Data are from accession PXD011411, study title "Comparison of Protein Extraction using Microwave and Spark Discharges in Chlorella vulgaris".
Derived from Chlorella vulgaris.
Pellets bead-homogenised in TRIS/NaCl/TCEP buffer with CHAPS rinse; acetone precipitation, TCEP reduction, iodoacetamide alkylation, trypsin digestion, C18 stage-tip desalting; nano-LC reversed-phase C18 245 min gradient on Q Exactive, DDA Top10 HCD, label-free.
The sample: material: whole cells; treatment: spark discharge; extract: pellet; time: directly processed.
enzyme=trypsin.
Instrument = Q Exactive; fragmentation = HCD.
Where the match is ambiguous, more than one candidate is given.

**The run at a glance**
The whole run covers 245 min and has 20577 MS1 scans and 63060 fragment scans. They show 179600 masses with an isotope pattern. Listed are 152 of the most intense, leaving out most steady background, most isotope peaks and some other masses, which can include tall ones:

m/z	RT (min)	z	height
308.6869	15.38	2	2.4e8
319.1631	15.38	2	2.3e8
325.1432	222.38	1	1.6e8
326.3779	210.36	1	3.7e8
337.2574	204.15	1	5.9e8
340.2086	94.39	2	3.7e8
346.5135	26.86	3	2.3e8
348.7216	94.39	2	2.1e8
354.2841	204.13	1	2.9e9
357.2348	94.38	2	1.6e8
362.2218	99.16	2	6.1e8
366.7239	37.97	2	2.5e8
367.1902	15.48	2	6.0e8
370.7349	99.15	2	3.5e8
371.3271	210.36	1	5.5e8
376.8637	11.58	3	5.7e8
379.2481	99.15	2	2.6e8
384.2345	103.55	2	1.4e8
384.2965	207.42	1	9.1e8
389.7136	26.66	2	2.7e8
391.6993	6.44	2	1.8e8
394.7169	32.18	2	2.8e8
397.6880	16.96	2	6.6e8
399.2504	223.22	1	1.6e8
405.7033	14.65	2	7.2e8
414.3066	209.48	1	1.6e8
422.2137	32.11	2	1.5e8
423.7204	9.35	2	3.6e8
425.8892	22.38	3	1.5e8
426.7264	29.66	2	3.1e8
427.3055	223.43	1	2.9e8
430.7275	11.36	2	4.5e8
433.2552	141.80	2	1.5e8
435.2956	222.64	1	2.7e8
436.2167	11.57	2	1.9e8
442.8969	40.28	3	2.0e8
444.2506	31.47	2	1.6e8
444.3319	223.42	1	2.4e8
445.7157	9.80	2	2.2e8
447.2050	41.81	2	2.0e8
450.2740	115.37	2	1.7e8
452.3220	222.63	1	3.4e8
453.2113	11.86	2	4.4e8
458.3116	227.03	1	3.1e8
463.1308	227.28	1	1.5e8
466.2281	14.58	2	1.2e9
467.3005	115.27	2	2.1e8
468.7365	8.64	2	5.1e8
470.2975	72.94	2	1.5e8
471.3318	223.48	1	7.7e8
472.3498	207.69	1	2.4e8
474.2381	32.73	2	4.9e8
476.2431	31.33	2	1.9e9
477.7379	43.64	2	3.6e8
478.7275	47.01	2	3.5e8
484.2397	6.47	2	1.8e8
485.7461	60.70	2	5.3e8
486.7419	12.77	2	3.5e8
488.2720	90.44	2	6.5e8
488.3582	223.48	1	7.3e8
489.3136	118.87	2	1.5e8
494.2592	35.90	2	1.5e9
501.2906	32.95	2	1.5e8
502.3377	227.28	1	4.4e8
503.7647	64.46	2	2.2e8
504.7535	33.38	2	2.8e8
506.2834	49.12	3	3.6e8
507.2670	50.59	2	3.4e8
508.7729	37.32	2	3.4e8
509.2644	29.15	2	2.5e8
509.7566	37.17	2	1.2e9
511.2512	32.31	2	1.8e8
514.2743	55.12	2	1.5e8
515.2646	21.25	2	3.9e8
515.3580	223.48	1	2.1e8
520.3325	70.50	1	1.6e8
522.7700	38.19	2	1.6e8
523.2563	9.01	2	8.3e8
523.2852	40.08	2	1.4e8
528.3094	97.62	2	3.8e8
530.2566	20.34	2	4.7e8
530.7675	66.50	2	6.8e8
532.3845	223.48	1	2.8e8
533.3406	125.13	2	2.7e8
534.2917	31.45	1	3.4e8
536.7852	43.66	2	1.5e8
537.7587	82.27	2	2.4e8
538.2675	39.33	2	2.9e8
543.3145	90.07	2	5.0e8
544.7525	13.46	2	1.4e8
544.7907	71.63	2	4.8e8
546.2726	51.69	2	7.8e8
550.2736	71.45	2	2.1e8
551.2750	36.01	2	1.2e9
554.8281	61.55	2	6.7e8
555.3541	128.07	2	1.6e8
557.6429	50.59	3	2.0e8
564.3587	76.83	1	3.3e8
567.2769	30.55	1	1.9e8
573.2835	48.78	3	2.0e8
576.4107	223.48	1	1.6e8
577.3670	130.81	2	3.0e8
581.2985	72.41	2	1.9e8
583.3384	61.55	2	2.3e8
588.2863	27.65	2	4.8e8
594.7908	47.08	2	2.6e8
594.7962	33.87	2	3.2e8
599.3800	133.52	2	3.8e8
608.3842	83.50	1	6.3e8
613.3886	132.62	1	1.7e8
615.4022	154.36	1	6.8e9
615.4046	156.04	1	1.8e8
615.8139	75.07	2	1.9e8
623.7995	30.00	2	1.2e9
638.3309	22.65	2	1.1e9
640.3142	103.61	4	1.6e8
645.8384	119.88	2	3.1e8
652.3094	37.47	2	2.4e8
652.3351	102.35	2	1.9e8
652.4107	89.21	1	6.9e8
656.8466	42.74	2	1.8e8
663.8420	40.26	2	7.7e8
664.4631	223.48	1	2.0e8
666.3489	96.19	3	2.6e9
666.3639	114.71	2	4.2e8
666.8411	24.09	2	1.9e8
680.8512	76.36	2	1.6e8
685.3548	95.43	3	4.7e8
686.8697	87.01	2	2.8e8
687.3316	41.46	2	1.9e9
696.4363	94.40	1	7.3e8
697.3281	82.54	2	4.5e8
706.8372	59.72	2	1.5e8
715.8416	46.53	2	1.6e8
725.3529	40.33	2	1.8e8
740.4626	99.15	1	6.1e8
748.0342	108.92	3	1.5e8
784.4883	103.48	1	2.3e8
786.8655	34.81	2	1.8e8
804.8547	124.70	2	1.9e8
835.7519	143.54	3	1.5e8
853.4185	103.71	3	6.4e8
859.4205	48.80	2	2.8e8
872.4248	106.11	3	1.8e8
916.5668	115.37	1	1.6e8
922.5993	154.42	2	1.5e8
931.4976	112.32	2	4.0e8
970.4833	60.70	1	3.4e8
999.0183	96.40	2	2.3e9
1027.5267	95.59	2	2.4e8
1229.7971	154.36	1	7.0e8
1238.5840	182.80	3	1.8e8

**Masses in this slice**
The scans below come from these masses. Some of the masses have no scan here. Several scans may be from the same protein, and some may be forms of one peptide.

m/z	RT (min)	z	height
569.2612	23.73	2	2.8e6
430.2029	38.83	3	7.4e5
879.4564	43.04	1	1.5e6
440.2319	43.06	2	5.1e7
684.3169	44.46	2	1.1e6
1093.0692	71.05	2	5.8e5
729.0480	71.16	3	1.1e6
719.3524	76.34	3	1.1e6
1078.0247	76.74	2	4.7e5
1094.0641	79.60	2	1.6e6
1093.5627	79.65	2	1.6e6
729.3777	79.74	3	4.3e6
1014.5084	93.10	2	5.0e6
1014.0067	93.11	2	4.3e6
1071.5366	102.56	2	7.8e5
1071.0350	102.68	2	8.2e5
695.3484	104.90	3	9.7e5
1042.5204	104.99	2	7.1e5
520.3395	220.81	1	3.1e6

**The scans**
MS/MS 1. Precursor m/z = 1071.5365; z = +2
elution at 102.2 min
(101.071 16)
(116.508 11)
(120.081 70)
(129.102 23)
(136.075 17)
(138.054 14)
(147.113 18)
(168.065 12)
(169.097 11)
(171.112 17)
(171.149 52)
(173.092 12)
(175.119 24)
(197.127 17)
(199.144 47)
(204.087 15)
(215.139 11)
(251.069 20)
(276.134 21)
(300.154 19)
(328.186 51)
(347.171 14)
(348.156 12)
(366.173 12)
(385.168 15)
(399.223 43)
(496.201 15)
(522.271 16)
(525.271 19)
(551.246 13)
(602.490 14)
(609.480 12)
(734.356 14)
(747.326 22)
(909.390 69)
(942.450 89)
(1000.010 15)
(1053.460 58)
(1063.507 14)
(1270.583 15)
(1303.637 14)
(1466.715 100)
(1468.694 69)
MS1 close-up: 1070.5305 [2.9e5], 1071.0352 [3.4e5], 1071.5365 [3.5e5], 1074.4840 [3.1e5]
Peaks accounted for: [(147.11, "y1 +K"), (942.45, "y8"), (1270.58, "y11 +AEQ"), (1466.72, "y13 +PV"), (199.14, "b2 +VV"), (328.19, "b3 +E"), (399.22, "b4 +A"), (129.10, "y1-H2O"), (171.15, "a2"), (171.11, "internal VA"), (173.09, "internal TA"), (197.13, "internal PV"), (276.13, "internal FQ"), (300.15, "internal VEA"), (347.17, "internal AFQ"), (348.16, "internal EAF"), (101.07, "imm. Q"), (120.08, "imm. F"), (136.08, "imm. Y")]
Peptide candidates: {"VVEAFQPVAEQPTADYFTK selected as M+2": "90%"}
Protein: C2 domain-containing protein (D9Q98_001813, A0A9D4TVM8)

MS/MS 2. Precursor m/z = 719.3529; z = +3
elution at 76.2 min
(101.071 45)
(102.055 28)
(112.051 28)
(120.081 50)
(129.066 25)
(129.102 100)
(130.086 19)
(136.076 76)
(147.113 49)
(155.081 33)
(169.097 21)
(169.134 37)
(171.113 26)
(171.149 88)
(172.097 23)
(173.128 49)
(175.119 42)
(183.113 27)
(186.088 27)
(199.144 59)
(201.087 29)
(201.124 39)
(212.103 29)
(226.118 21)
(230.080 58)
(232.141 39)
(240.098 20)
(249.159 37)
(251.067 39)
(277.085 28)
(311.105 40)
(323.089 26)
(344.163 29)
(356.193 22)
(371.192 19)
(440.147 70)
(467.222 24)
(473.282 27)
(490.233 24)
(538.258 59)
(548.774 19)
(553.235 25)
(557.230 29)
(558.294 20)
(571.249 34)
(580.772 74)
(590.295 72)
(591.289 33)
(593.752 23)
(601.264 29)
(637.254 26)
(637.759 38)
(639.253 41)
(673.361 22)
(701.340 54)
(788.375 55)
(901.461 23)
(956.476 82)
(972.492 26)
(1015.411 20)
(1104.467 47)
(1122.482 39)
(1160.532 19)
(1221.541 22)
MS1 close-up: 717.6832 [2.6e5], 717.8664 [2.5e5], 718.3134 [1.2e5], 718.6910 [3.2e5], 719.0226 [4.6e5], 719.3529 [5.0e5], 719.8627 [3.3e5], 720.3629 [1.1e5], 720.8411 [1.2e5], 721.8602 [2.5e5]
Peaks accounted for: [(147.11, "y1 +K"), (558.29, "y4 +YFT"), (956.48, "y8"), (199.14, "b2 +VV"), (129.10, "y1-H2O"), (130.09, "y1-NH3"), (171.15, "a2"), (101.07, "imm. Q"), (102.06, "imm. E"), (120.08, "imm. F"), (136.08, "imm. Y")]
Peptide candidates: {"VVEAAQPVM[Oxidation]EQPTAEYFTK selected as M+2": "60%", "none of these": "40%"}
Protein: C2 domain-containing protein (D9Q98_001813, A0A9D4TVM8), if the peptide is right

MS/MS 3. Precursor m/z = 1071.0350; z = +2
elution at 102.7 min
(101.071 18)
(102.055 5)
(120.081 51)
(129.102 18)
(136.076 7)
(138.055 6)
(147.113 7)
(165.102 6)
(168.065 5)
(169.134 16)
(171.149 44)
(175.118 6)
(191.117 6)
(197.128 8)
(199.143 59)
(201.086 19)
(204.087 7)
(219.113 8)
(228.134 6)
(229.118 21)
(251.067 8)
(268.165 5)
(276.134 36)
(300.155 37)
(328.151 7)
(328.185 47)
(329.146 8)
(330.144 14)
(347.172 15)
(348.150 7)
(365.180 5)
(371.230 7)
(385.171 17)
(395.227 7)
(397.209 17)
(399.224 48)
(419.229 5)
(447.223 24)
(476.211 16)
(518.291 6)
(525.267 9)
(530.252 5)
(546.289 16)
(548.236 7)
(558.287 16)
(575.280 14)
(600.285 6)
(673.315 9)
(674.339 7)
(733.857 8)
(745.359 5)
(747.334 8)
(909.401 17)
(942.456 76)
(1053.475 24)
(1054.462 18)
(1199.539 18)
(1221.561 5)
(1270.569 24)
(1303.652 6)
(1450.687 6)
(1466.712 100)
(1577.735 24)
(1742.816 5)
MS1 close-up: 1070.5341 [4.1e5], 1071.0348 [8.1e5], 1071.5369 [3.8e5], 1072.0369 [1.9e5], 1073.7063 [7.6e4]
Peaks accounted for: [(147.11, "y1 +K"), (395.23, "y3 +FT"), (558.29, "y4 +Y"), (673.32, "y5 +D"), (942.46, "y8 +PTA"), (1199.54, "y10 +EQ"), (600.29, "y10²⁺"), (1466.71, "y13 +PVA"), (733.86, "y13²⁺"), (199.14, "b2 +VV"), (328.19, "b3 +E"), (399.22, "b4 +A"), (546.29, "b5 +F"), (674.34, "b6 +Q"), (129.10, "y1-H2O"), (1053.48, "y9-NH3"), (1577.74, "y14-NH3"), (171.15, "a2"), (371.23, "a4"), (518.29, "a5"), (169.13, "internal PV-CO"), (191.12, "internal AF-CO"), (197.13, "internal PV"), (201.09, "internal EA"), (219.11, "internal AF"), (229.12, "internal VE"), (268.17, "internal PVA"), (276.13, "internal FQ"), (300.16, "internal VEA"), (329.15, "internal AEQ"), (347.17, "internal AFQ"), (385.17, "internal PTAD"), (397.21, "internal PVAE"), (447.22, "internal VEAF"), (476.21, "internal EAFQ"), (525.27, "internal PVAEQ"), (548.24, "internal PTADY"), (101.07, "imm. Q"), (102.06, "imm. E"), (120.08, "imm. F"), (136.08, "imm. Y")]
Peptide candidates: {"VVEAFQPVAEQPTADYFTK selected as M+1": "99%"}
Protein: C2 domain-containing protein (D9Q98_001813, A0A9D4TVM8)

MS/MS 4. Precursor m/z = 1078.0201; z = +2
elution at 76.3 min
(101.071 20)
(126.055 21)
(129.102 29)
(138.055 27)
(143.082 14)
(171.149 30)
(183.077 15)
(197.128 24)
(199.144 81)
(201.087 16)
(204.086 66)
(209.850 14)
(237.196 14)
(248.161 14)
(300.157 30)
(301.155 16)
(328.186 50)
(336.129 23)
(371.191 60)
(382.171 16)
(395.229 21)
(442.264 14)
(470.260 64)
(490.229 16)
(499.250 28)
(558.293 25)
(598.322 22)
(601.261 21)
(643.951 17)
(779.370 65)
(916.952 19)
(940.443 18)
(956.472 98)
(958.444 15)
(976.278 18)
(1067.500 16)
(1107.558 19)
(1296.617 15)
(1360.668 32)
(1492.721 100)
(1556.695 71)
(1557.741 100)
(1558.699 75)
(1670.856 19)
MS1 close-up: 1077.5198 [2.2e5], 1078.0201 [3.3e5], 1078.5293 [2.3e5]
Peaks accounted for: [(248.16, "y2 +TK"), (395.23, "y3 +F"), (558.29, "y4 +Y"), (956.47, "y8"), (779.37, "y13²⁺"), (199.14, "b2 +VV"), (328.19, "b3 +E"), (470.26, "b5 +AA"), (598.32, "b6 +Q"), (1296.62, "b12"), (129.10, "y1-H2O"), (1067.50, "y9-H2O"), (171.15, "a2"), (442.26, "a5"), (143.08, "internal AA"), (183.08, "internal EA-H2O"), (197.13, "internal PV"), (201.09, "internal EA"), (300.16, "internal VEA"), (371.19, "internal VEAA"), (101.07, "imm. Q")]
Peptide candidates: {"VVEAAQPVM[Oxidation]EQ[Deamidated]PTAEYFTK": "45%", "VVEAAQPVM[Oxidation]EQPTAEYFTK selected as M+1": "40%"}
The extra dalton could be deamidation or an isotope peak.
Protein: C2 domain-containing protein (D9Q98_001813, A0A9D4TVM8)

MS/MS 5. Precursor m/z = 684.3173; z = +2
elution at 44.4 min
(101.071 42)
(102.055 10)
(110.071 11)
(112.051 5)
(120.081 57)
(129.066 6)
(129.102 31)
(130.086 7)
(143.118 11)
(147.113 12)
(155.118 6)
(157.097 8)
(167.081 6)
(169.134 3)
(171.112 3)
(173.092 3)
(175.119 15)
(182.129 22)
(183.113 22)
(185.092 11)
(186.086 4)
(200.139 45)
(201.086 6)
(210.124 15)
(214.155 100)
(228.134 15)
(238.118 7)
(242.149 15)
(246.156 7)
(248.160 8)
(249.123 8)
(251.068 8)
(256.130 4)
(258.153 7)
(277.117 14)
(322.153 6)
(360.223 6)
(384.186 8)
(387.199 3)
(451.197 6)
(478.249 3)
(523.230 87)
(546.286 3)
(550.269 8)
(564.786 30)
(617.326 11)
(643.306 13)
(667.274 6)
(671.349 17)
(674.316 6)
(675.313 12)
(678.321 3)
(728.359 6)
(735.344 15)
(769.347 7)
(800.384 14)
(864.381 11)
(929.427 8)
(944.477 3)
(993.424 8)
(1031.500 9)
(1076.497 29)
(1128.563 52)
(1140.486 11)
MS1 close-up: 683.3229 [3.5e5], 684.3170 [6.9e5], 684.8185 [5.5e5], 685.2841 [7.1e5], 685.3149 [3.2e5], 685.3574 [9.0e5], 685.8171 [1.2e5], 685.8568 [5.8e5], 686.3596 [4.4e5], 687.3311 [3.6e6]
Peaks accounted for: [(175.12, "y1 +R"), (322.15, "y2 +M[Oxidation]"), (451.20, "y3 +E"), (550.27, "y4 +V"), (678.32, "y5 +Q"), (735.34, "y6 +G"), (864.38, "y7 +E"), (993.42, "y8 +E"), (1140.49, "y9 +F"), (228.13, "b2 +QV"), (387.20, "y3-CH4SO"), (671.35, "y6-CH4SO"), (800.38, "y7-CH4SO"), (929.43, "y8-CH4SO"), (1076.50, "y9-CH4SO"), (210.12, "b2-H2O"), (101.07, "a1"), (200.14, "a2"), (675.31, "parent-H2O²⁺"), (102.06, "imm. E"), (120.08, "imm. F")]
Peptide candidates: {"QVFEEGQVEM[Oxidation]R": "99%"}
Protein: C2 domain-containing protein (D9Q98_001813, A0A9D4TVM8)

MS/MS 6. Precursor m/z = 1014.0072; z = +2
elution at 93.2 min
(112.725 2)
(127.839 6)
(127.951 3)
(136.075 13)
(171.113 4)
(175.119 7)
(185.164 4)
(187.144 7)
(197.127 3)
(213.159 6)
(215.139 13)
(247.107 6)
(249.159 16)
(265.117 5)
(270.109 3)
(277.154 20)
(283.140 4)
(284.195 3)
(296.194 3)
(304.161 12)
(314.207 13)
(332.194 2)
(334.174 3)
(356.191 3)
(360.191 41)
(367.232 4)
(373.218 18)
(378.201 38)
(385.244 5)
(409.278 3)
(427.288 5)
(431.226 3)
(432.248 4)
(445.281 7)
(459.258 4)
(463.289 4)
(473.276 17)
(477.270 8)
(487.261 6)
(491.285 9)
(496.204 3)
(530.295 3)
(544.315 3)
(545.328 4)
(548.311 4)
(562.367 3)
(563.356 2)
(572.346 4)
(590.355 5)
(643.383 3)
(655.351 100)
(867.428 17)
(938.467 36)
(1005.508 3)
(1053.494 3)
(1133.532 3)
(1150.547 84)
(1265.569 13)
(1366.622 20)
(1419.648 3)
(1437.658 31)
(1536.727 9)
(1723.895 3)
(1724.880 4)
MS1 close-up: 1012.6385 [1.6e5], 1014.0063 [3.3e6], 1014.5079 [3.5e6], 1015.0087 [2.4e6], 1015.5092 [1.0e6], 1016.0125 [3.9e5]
Peaks accounted for: [(175.12, "y1 +R"), (373.22, "y3 +PT"), (487.26, "y4 +N"), (655.35, "y6 +PA"), (867.43, "y8 +PD"), (938.47, "y9 +A"), (1053.49, "y10 +D"), (1150.55, "y11 +P"), (1265.57, "y12 +D"), (1366.62, "y13 +T"), (1437.66, "y14 +A"), (1536.73, "y15 +V"), (277.15, "b2 +LY"), (378.20, "b3 +T"), (491.29, "b4 +L"), (590.36, "b5 +V"), (356.19, "y3-NH3"), (1419.65, "y14-H2O"), (360.19, "b3-H2O"), (473.28, "b4-H2O"), (572.35, "b5-H2O"), (643.38, "b6-H2O"), (249.16, "a2"), (463.29, "a4"), (171.11, "internal VA"), (185.16, "internal LV-CO"), (187.14, "internal TL-CO"), (197.13, "internal TL-H2O"), (213.16, "internal LV"), (215.14, "internal TL"), (247.11, "internal YT-H2O"), (265.12, "internal YT"), (283.14, "internal PAN"), (284.20, "internal LVA"), (296.19, "internal TLV-H2O"), (314.21, "internal TLV"), (385.24, "internal TLVA"), (477.27, "internal YTLV"), (496.20, "internal PDAPD"), (136.08, "imm. Y")]
Peptide candidates: {"LYTLVATDPDAPDPANPTR": "99%"}
Protein: Phosphatidylethanolamine-binding protein (D9Q98_001618, A0A9D4Z054)

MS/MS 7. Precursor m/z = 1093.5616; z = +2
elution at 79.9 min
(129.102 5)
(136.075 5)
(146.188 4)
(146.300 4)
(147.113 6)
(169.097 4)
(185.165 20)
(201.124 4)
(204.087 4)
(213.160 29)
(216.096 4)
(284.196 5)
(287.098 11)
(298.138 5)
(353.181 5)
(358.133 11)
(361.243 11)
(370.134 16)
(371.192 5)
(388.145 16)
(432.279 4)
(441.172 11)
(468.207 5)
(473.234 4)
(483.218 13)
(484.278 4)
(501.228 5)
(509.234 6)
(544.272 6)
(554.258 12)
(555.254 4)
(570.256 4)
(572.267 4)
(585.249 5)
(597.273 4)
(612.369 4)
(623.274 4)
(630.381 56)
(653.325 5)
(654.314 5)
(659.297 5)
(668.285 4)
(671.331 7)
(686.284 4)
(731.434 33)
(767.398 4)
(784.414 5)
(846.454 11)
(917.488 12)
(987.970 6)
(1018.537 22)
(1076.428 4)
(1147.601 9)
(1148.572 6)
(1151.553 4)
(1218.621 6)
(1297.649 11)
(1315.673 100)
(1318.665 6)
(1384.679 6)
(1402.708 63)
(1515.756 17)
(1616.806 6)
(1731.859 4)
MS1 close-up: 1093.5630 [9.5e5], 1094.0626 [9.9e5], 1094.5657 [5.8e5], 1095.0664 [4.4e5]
Peaks accounted for: [(147.11, "y1 +K"), (361.24, "y3 +TI"), (432.28, "y4 +A"), (630.38, "y6 +PT"), (731.43, "y7 +T"), (846.45, "y8 +D"), (917.49, "y9 +A"), (1018.54, "y10 +T"), (1147.60, "y11 +E"), (1218.62, "y12 +A"), (1315.67, "y13 +P"), (1402.71, "y14 +S"), (1616.81, "y16 +TL"), (213.16, "b2 +IV"), (284.20, "b3 +A"), (671.33, "b7"), (784.41, "b8 +L"), (129.10, "y1-H2O"), (612.37, "y6-H2O"), (1297.65, "y13-H2O"), (1384.68, "y14-H2O"), (653.33, "b7-H2O"), (654.31, "b7-NH3"), (767.40, "b8-NH3"), (1151.55, "b12-NH3"), (185.17, "a2"), (169.10, "internal PA"), (201.12, "internal LS"), (216.10, "internal NT"), (287.10, "internal N[Deamidated]GN"), (298.14, "internal PAE"), (358.13, "internal AN[Deamidated]GN"), (371.19, "internal TPTA"), (388.15, "internal N[Deamidated]GNT"), (484.28, "internal PTATI"), (585.25, "internal PAETAD")]
Peptide candidates: {"IVAN[Deamidated]GNTLSPAETADTPTATIK": "60%", "IVANGN[Deamidated]TLSPAETADTPTATIK": "40%"}
Localization is not certain.
Protein: Phosphatidylethanolamine-binding protein (D9Q98_001618, A0A9D4Z054)

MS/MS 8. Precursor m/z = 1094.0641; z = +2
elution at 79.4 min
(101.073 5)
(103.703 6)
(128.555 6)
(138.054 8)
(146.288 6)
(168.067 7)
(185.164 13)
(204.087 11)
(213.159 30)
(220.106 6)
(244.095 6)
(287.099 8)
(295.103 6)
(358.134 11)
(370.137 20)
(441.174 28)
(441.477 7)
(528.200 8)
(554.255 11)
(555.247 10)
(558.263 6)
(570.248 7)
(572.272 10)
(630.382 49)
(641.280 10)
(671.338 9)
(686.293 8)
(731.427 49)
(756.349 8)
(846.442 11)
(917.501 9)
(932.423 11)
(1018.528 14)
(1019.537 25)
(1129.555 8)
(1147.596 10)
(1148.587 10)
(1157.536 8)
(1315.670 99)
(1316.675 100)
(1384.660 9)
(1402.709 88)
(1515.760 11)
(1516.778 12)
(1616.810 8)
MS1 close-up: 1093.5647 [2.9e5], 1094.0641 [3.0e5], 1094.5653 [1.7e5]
Peaks accounted for: [(630.38, "y6"), (731.43, "y7 +T"), (846.44, "y8 +D"), (917.50, "y9 +A"), (1018.53, "y10 +T"), (1147.60, "y11 +E"), (1315.67, "y13 +PA"), (1402.71, "y14 +S"), (1616.81, "y16 +TL"), (213.16, "b2 +IV"), (671.34, "b7"), (1129.56, "y11-H2O"), (185.16, "a2"), (287.10, "internal N[Deamidated]GN"), (358.13, "internal AN[Deamidated]GN"), (1019.54, "y10 13C"), (1316.68, "y13 13C")]
Peptide candidates: {"IVAN[Deamidated]GNTLSPAETADTPTATIK selected as M+1": "70%", "IVANGN[Deamidated]TLSPAETADTPTATIK selected as M+1": "20%"}
Protein: Phosphatidylethanolamine-binding protein (D9Q98_001618, A0A9D4Z054)

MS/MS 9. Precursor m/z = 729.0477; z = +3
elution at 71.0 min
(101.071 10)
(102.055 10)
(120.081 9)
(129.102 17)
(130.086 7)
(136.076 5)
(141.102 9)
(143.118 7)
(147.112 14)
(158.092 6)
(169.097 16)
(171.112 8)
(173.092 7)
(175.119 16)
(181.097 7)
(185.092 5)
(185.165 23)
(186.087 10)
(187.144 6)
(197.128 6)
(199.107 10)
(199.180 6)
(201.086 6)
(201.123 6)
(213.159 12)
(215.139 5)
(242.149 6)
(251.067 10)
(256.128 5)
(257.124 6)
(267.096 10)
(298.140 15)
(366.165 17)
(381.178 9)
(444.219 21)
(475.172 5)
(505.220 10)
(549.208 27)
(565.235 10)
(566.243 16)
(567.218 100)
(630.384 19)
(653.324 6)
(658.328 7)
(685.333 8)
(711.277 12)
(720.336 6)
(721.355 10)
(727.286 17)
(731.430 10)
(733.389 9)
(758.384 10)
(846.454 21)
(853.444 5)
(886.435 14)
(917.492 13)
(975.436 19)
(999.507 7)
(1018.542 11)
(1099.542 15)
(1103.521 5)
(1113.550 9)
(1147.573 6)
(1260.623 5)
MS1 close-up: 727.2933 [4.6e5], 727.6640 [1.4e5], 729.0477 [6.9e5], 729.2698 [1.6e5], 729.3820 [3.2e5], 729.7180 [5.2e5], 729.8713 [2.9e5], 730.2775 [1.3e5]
Peaks accounted for: [(147.11, "y1 +K"), (630.38, "y6"), (731.43, "y7 +T"), (846.45, "y8 +D"), (917.49, "y9 +A"), (1018.54, "y10 +T"), (1147.57, "y11 +E"), (658.33, "y13²⁺ +PA"), (758.38, "y15²⁺ +LS"), (213.16, "b2 +IV"), (129.10, "y1-H2O"), (130.09, "y1-NH3"), (653.32, "b7-NH3"), (853.44, "b9-NH3"), (185.17, "a2"), (256.13, "internal SPA"), (298.14, "internal PAE"), (102.06, "imm. E")]
Peptide candidates: {"IVANGNTLSPAETADTPTATIK": "90%"}
Protein: Phosphatidylethanolamine-binding protein (D9Q98_001618, A0A9D4Z054)

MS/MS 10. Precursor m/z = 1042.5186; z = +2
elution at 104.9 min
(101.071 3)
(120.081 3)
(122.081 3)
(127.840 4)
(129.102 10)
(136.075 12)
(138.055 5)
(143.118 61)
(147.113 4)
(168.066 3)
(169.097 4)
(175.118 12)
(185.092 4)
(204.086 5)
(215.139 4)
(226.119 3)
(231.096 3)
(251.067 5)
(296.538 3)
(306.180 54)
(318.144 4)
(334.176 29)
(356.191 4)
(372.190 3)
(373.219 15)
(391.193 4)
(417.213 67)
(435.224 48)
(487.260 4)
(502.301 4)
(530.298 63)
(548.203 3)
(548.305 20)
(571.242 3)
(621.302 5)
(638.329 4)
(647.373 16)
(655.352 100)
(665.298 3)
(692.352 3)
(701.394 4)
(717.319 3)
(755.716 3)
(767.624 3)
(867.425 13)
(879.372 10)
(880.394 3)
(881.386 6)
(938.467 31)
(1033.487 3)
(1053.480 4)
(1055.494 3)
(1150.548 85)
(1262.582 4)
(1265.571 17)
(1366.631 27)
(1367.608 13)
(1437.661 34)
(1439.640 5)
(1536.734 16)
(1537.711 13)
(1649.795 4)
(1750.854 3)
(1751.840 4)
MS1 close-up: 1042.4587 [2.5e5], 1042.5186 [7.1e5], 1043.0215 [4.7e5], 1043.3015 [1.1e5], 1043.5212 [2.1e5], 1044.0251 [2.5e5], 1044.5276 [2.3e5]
Against scan 6, the neutral mass is about 57.02 Da heavier. Recurring here: that scan's y8, y9, y10, y11, y12, y13, y14 and y15. Moved by the same mass: scan 6's b2 to 334.18, b3 to 435.22, b4 to 548.31, b5 to 647.37.
Peaks accounted for: [(175.12, "y1 +R"), (373.22, "y3 +PT"), (487.26, "y4 +N"), (655.35, "y6 +PA"), (867.43, "y8 +PD"), (938.47, "y9 +A"), (1053.48, "y10 +D"), (1150.55, "y11 +P"), (1265.57, "y12 +D"), (1366.63, "y13 +T"), (1437.66, "y14 +A"), (1536.73, "y15 +V"), (1649.80, "y16 +L"), (1750.85, "y17 +T"), (334.18, "b2 +[Carbamidomethyl]-LY"), (435.22, "b3 +T"), (548.31, "b4 +L"), (647.37, "b5 +V"), (356.19, "y3-NH3"), (638.33, "y6-NH3"), (417.21, "b3-H2O"), (530.30, "b4-H2O"), (143.12, "a1"), (306.18, "a2"), (169.10, "internal AP"), (215.14, "internal TL"), (136.08, "imm. Y")]
Peptide candidates: {"[Carbamidomethyl]-LYTLVATDPDAPDPANPTR": "75%", "none of these": "25%"}
Protein: Phosphatidylethanolamine-binding protein (D9Q98_001618, A0A9D4Z054), if the peptide is right

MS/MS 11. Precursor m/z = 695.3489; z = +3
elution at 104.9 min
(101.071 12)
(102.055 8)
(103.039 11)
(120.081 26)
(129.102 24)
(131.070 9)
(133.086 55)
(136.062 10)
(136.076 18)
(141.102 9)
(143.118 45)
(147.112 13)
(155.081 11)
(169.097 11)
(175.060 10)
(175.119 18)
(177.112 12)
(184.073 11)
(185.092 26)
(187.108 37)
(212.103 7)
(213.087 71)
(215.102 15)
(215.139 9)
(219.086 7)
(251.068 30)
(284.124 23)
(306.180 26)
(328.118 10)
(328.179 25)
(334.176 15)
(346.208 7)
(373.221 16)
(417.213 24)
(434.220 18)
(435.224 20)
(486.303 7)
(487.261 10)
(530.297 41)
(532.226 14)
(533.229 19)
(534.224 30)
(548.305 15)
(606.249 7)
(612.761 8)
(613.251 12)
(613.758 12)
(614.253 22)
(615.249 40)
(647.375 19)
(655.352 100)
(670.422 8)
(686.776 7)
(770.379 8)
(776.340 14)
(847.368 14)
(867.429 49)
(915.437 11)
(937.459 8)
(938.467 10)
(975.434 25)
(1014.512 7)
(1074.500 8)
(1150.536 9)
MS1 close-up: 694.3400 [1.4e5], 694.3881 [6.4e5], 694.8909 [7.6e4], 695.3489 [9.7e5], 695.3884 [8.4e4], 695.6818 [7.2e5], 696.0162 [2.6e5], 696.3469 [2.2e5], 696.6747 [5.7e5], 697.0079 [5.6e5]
Against scan 6, the neutral mass is about 57.03 Da heavier. Shared peaks include scan 6's y1, y3, y4, y6, y8 and y9. Moved by the same mass: scan 6's b2 to 334.18, b3 to 435.22, b4 to 548.31, b5 to 647.38.
Peaks accounted for: [(175.12, "y1 +R"), (373.22, "y3 +PT"), (487.26, "y4 +N"), (655.35, "y6 +PA"), (328.18, "y6²⁺"), (770.38, "y7 +D"), (867.43, "y8 +P"), (434.22, "y8²⁺"), (938.47, "y9 +A"), (334.18, "b2 +[Carbamidomethyl]-LY"), (435.22, "b3 +T"), (548.31, "b4 +L"), (647.38, "b5 +V"), (417.21, "b3-H2O"), (530.30, "b4-H2O"), (143.12, "a1"), (306.18, "a2"), (284.12, "internal PDA"), (136.08, "imm. Y")]
Peptide candidates: {"[Carbamidomethyl]-LYTLVATDPDAPDPANPTR": "70%", "none of these": "30%"}
Protein: Phosphatidylethanolamine-binding protein (D9Q98_001618, A0A9D4Z054), if the peptide is right

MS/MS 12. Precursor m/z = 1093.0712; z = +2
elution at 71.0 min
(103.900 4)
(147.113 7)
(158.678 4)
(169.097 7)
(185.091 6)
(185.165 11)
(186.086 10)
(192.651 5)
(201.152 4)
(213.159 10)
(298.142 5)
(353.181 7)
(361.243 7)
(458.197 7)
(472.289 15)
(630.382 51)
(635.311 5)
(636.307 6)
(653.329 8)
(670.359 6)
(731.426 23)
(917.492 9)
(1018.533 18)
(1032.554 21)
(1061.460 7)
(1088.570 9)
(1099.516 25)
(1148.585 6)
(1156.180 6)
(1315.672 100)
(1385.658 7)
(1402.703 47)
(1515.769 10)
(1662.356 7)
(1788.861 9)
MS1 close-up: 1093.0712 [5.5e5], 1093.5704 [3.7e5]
The same neutral mass as scan 9, in a different charge state and at about the same time. The peaks in common include that scan's b2, y1, y6, y7, y9 and y10.
Peaks accounted for: [(147.11, "y1 +K"), (361.24, "y3 +TI"), (630.38, "y6 +PTA"), (731.43, "y7 +T"), (917.49, "y9 +AD"), (1018.53, "y10 +T"), (1315.67, "y13 +PAE"), (1402.70, "y14 +S"), (213.16, "b2 +IV"), (653.33, "b7-NH3"), (185.17, "a2"), (169.10, "internal PA"), (185.09, "internal SP"), (186.09, "internal AN")]
Peptide candidates: {"IVANGNTLSPAETADTPTATIK": "90%"}
Protein: Phosphatidylethanolamine-binding protein (D9Q98_001618, A0A9D4Z054)

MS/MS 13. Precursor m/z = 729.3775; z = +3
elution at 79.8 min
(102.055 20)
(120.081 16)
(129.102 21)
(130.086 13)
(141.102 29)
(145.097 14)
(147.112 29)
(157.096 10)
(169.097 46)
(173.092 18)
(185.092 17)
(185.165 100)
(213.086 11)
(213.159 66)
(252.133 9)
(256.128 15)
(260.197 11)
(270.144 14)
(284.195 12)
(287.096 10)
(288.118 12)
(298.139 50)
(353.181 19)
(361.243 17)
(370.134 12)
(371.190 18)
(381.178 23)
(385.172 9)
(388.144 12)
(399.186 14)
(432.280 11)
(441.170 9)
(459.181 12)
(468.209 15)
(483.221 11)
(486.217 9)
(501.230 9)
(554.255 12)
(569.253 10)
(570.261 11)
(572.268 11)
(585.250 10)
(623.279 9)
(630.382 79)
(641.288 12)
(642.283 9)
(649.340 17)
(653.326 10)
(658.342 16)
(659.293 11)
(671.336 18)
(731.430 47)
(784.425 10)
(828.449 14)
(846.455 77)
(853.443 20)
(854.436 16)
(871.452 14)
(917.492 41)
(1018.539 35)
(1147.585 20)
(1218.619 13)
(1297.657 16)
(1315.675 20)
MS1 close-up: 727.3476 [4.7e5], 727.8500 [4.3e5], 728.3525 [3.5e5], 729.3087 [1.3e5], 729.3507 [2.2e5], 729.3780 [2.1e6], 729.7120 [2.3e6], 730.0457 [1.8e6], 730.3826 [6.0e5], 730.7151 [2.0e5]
Compared with scan 12, this peptide measures about 0.98 Da heavier. Recurring here: scan 12's b2, y1, y3, y6, y7, y9, y10 and y13.
Peaks accounted for: [(147.11, "y1 +K"), (260.20, "y2 +I"), (361.24, "y3 +T"), (432.28, "y4 +A"), (630.38, "y6 +PT"), (731.43, "y7 +T"), (846.46, "y8 +D"), (917.49, "y9 +A"), (1018.54, "y10 +T"), (1147.59, "y11 +E"), (1218.62, "y12 +A"), (1315.68, "y13 +P"), (658.34, "y13²⁺"), (213.16, "b2 +IV"), (284.20, "b3 +A"), (671.34, "b7"), (784.43, "b8 +L"), (871.45, "b9 +S"), (129.10, "y1-H2O"), (130.09, "y1-NH3"), (828.45, "y8-H2O"), (1297.66, "y13-H2O"), (649.34, "y13-H2O²⁺"), (653.33, "b7-H2O"), (853.44, "b9-H2O"), (185.17, "a2"), (141.10, "internal PA-CO"), (145.10, "internal TA-CO"), (157.10, "internal SP-CO"), (169.10, "internal PA"), (173.09, "internal TA"), (185.09, "internal SP"), (252.13, "internal PTA-H2O"), (256.13, "internal SPA"), (270.14, "internal PTA"), (287.10, "internal N[Deamidated]GN"), (288.12, "internal TAD"), (298.14, "internal PAE"), (371.19, "internal TPTA"), (385.17, "internal SPAE"), (388.14, "internal N[Deamidated]GNT"), (399.19, "internal PAET"), (585.25, "internal PAETAD"), (102.06, "imm. E")]
Peptide candidates: {"IVAN[Deamidated]GNTLSPAETADTPTATIK": "85%", "IVANGN[Deamidated]TLSPAETADTPTATIK": "15%"}
Localization is not certain.
Protein: Phosphatidylethanolamine-binding protein (D9Q98_001618, A0A9D4Z054)

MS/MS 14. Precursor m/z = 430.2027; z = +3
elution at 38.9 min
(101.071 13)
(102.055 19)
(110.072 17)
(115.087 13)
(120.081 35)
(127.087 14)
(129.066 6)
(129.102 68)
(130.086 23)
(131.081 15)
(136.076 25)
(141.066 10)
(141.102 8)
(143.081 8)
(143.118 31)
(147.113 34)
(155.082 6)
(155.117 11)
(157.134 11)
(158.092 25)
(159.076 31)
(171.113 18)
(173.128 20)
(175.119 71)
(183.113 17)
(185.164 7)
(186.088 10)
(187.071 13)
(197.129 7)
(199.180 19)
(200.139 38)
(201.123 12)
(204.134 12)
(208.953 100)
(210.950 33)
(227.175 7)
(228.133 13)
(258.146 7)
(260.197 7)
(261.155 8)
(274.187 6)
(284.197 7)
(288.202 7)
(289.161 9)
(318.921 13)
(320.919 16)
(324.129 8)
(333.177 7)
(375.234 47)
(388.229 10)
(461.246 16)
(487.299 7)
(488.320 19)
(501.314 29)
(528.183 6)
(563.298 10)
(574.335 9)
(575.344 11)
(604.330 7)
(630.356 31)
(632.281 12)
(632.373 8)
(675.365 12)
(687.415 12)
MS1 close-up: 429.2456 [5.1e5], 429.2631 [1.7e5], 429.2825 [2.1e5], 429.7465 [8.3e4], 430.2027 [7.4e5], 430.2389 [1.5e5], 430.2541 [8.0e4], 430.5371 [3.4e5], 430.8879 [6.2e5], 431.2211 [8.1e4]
Peaks accounted for: [(175.12, "y1 +R"), (288.20, "y2 +L"), (375.23, "y3 +S"), (488.32, "y4 +L"), (575.34, "y5 +S"), (632.37, "y6 +G"), (187.07, "b2 +DA"), (324.13, "b3 +H"), (528.18, "b5 +M[Oxidation]G"), (158.09, "y1-NH3"), (159.08, "a2"), (258.15, "internal GSL"), (102.06, "imm. E"), (110.07, "imm. H")]
Peptide candidates: {"DAHM[Oxidation]GEGSLSLR": "99%"}
Protein: C2 domain-containing protein (D9Q98_001813, A0A9D4TVM8)

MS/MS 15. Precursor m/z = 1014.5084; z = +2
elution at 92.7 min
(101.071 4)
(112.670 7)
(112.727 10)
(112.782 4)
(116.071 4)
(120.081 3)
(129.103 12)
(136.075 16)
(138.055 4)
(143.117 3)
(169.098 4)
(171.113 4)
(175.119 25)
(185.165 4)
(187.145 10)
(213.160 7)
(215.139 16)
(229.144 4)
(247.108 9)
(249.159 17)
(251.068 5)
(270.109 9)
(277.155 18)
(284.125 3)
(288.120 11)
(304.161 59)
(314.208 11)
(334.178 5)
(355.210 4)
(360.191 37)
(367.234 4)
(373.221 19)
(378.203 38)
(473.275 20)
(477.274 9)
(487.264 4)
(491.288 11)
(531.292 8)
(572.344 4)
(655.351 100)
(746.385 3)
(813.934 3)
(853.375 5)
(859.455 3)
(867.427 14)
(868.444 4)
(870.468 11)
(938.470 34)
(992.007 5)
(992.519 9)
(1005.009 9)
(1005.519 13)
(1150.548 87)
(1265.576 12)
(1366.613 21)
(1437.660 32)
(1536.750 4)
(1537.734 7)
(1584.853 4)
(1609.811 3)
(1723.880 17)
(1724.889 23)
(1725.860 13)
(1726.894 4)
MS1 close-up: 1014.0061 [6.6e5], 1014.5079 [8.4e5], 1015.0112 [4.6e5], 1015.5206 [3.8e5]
Peaks accounted for: [(175.12, "y1 +R"), (373.22, "y3 +PT"), (487.26, "y4 +N"), (655.35, "y6 +PA"), (867.43, "y8 +PD"), (938.47, "y9 +A"), (1150.55, "y11 +PD"), (1265.58, "y12 +D"), (1366.61, "y13 +T"), (1437.66, "y14 +A"), (277.16, "b2 +LY"), (378.20, "b3 +T"), (491.29, "b4 +L"), (355.21, "y3-H2O"), (360.19, "b3-H2O"), (473.28, "b4-H2O"), (572.34, "b5-H2O"), (859.46, "b8-H2O"), (249.16, "a2"), (1005.01, "parent-H2O²⁺"), (143.12, "internal VA-CO"), (169.10, "internal AP"), (171.11, "internal VA"), (185.17, "internal LV-CO"), (187.15, "internal TL-CO"), (213.16, "internal LV"), (215.14, "internal TL"), (270.11, "internal ATD-H2O"), (284.13, "internal PDA"), (288.12, "internal ATD"), (314.21, "internal TLV"), (477.27, "internal YTLV"), (136.08, "imm. Y"), (1005.52, "parent-H2O²⁺ 13C")]
Peptide candidates: {"LYTLVATDPDAPDPANPTR selected as M+1": "99%"}
Protein: Phosphatidylethanolamine-binding protein (D9Q98_001618, A0A9D4Z054)

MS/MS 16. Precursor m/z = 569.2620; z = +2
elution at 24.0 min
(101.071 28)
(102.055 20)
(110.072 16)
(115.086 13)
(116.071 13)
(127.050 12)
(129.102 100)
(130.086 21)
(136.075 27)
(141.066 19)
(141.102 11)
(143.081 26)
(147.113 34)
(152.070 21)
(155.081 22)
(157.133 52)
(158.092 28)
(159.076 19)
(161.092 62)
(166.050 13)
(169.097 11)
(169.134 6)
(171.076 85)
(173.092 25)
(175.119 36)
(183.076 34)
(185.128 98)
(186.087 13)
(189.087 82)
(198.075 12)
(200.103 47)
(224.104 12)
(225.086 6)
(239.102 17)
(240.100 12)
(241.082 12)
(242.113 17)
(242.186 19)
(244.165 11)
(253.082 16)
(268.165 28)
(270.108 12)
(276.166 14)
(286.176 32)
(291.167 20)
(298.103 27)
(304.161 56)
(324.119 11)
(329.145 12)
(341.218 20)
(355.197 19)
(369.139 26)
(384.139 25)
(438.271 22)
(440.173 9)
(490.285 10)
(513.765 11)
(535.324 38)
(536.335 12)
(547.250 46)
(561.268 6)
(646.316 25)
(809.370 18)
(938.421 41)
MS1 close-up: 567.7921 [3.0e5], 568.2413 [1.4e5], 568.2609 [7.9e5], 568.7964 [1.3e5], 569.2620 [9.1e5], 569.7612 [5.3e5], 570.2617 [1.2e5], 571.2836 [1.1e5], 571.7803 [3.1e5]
Peaks accounted for: [(175.12, "y1 +R"), (304.16, "y2 +E"), (547.25, "y5 +GAD"), (646.32, "y6 +V"), (938.42, "y8 +EY"), (200.10, "b2 +AQ"), (329.15, "b3 +E"), (158.09, "y1-NH3"), (183.08, "b2-NH3"), (101.07, "imm. Q"), (102.06, "imm. E"), (136.08, "imm. Y")]
Peptide candidates: {"AQEYVGADER": "99%"}
Protein: C2 domain-containing protein (D9Q98_001813, A0A9D4TVM8)

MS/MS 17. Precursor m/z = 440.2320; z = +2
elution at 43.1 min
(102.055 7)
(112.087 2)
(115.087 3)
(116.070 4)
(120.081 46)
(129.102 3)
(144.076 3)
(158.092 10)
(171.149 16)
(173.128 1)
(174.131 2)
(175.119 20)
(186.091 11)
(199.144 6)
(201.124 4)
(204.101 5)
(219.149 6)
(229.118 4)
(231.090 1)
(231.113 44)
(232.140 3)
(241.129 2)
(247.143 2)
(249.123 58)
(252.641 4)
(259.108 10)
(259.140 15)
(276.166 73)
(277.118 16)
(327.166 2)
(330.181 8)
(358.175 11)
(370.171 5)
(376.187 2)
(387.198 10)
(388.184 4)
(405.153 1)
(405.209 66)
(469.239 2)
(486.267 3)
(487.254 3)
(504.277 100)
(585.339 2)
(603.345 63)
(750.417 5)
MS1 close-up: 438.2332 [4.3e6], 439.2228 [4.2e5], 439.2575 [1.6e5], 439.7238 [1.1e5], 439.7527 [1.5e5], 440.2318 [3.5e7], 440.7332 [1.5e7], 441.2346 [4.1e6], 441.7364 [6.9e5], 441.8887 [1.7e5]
Peaks accounted for: [(175.12, "y1 +R"), (276.17, "y2 +T"), (405.21, "y3 +E"), (504.28, "y4 +V"), (252.64, "y4²⁺"), (603.35, "y5 +V"), (750.42, "y6 +F"), (277.12, "b2 +EF"), (376.19, "b3 +V"), (158.09, "y1-NH3"), (259.14, "y2-NH3"), (387.20, "y3-H2O"), (388.18, "y3-NH3"), (486.27, "y4-H2O"), (487.25, "y4-NH3"), (585.34, "y5-H2O"), (259.11, "b2-H2O"), (358.18, "b3-H2O"), (102.06, "a1"), (249.12, "a2"), (171.15, "internal VV-CO"), (199.14, "internal VV"), (201.12, "internal VE-CO"), (219.15, "internal FV-CO"), (229.12, "internal VE"), (247.14, "internal FV"), (112.09, "imm. R-NH3"), (120.08, "imm. F")]
Peptide candidates: {"EFVVETR": "98%"}
Protein: C2 domain-containing protein (D9Q98_001813, A0A9D4TVM8)

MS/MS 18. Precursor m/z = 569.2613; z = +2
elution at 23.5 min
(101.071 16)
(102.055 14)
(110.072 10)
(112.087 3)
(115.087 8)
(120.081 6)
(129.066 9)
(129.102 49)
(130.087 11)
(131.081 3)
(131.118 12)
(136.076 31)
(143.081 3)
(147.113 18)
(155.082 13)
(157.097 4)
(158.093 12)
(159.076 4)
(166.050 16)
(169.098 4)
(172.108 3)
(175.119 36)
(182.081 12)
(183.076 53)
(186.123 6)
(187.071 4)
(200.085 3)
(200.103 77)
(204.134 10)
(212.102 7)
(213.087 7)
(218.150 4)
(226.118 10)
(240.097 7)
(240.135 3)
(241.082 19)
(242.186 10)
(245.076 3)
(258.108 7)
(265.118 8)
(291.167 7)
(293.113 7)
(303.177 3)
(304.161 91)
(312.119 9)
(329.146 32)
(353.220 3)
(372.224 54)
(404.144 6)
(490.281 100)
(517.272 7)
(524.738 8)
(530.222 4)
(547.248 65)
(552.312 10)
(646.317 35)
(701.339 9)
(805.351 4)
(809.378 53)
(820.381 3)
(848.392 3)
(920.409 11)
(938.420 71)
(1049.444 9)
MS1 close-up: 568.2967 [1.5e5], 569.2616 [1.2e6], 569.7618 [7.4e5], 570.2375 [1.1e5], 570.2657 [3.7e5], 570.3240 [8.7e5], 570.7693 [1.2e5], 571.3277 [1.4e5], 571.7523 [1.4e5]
Same precursor as scan 16. Recurring here: that scan's b2, b3, y1, y2, y5, y6 and y8.
Peaks accounted for: [(175.12, "y1 +R"), (304.16, "y2 +E"), (547.25, "y5 +GAD"), (646.32, "y6 +V"), (809.38, "y7 +Y"), (938.42, "y8 +E"), (200.10, "b2 +AQ"), (329.15, "b3 +E"), (158.09, "y1-NH3"), (530.22, "y5-NH3"), (265.12, "y5-H2O²⁺"), (920.41, "y8-H2O"), (1049.44, "y9-NH3"), (524.74, "y9-H2O²⁺"), (183.08, "b2-NH3"), (312.12, "b3-NH3"), (172.11, "a2"), (129.07, "internal GA"), (129.10, "internal VG-CO"), (157.10, "internal VG"), (159.08, "internal AD-CO"), (187.07, "internal AD"), (240.10, "internal QE-H2O"), (245.08, "internal DE"), (258.11, "internal QE"), (293.11, "internal EY"), (101.07, "imm. Q"), (102.06, "imm. E"), (112.09, "imm. R-NH3"), (136.08, "imm. Y")]
Peptide candidates: {"AQEYVGADER": "99%"}
Protein: C2 domain-containing protein (D9Q98_001813, A0A9D4TVM8)

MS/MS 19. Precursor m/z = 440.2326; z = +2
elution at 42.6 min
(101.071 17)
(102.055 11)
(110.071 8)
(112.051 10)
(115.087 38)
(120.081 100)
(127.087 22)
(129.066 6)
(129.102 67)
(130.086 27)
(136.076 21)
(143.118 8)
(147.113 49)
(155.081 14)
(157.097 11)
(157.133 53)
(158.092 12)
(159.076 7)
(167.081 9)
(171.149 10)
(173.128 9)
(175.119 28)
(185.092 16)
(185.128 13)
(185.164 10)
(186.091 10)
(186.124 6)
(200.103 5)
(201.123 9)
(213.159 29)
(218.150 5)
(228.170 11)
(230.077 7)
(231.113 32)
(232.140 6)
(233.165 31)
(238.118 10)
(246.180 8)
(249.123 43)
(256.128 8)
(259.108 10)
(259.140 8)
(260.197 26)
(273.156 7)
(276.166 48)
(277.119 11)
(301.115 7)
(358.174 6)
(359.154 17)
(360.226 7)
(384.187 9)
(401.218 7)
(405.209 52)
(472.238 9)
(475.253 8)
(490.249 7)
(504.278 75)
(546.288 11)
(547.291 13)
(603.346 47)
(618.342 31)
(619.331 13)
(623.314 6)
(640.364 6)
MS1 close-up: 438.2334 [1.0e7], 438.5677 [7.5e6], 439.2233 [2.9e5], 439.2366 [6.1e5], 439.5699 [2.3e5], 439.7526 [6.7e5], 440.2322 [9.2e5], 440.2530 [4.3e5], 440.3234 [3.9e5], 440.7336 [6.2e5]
The same precursor as scan 17. Shared peaks include that scan's b2, y1, y2, y3, y4 and y5.
Peaks accounted for: [(175.12, "y1 +R"), (276.17, "y2 +T"), (405.21, "y3 +E"), (504.28, "y4 +V"), (603.35, "y5 +V"), (277.12, "b2 +EF"), (475.25, "b4 +VV"), (158.09, "y1-NH3"), (259.14, "y2-NH3"), (259.11, "b2-H2O"), (358.17, "b3-H2O"), (102.06, "a1"), (249.12, "a2"), (120.08, "imm. F")]
Peptide candidates: {"EFVVETR": "85%", "none of these": "15%"}
Protein: C2 domain-containing protein (D9Q98_001813, A0A9D4TVM8)

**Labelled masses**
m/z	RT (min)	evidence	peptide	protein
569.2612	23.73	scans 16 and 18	AQEYVGADER	C2 domain-containing protein (A0A9D4TVM8)
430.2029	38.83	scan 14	DAHM[Oxidation]GEGSLSLR	C2 domain-containing protein (A0A9D4TVM8)
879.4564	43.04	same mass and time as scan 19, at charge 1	EFVVETR	C2 domain-containing protein (A0A9D4TVM8)
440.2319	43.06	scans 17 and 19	EFVVETR	C2 domain-containing protein (A0A9D4TVM8)
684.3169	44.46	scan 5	QVFEEGQVEM[Oxidation]R	C2 domain-containing protein (A0A9D4TVM8)
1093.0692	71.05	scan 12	IVANGNTLSPAETADTPTATIK	Phosphatidylethanolamine-binding protein (A0A9D4Z054)
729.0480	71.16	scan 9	IVANGNTLSPAETADTPTATIK	Phosphatidylethanolamine-binding protein (A0A9D4Z054)
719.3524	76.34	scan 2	VVEAAQPVM[Oxidation]EQPTAEYFTK selected as M+2 (uncertain)	C2 domain-containing protein (A0A9D4TVM8), if the peptide is right
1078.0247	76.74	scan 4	VVEAAQPVM[Oxidation]EQ[Deamidated]PTAEYFTK (uncertain)	C2 domain-containing protein (A0A9D4TVM8)
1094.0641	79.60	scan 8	IVAN[Deamidated]GNTLSPAETADTPTATIK selected as M+1 (uncertain)	Phosphatidylethanolamine-binding protein (A0A9D4Z054)
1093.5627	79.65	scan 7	IVAN[Deamidated]GNTLSPAETADTPTATIK (site uncertain)	Phosphatidylethanolamine-binding protein (A0A9D4Z054)
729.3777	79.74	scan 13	IVAN[Deamidated]GNTLSPAETADTPTATIK (site uncertain)	Phosphatidylethanolamine-binding protein (A0A9D4Z054)
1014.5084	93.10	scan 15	LYTLVATDPDAPDPANPTR selected as M+1	Phosphatidylethanolamine-binding protein (A0A9D4Z054)
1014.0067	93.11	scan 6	LYTLVATDPDAPDPANPTR	Phosphatidylethanolamine-binding protein (A0A9D4Z054)
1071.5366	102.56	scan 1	VVEAFQPVAEQPTADYFTK selected as M+2	C2 domain-containing protein (A0A9D4TVM8)
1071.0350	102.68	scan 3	VVEAFQPVAEQPTADYFTK selected as M+1	C2 domain-containing protein (A0A9D4TVM8)
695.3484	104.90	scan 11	[Carbamidomethyl]-LYTLVATDPDAPDPANPTR (uncertain)	Phosphatidylethanolamine-binding protein (A0A9D4Z054), if the peptide is right
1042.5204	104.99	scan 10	[Carbamidomethyl]-LYTLVATDPDAPDPANPTR (uncertain)	Phosphatidylethanolamine-binding protein (A0A9D4Z054), if the peptide is right
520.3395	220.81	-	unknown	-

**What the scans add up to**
- Scans 1, 3, 4, 5, 14, 16, 17, 18 and 19: 6 peptides of C2 domain-containing protein (D9Q98_001813, A0A9D4TVM8). These scans cover residues 137-159, 300-306, 328-346, 397-415 and 456-465 of its 477 residues. Scan 2 may belong here too.
- Scans 6, 7, 8, 9, 12, 13 and 15: 2 peptides of Phosphatidylethanolamine-binding protein (D9Q98_001618, A0A9D4Z054). These scans cover residues 79-100 and 107-125 of its 216 residues. Scans 10 and 11 may belong here too.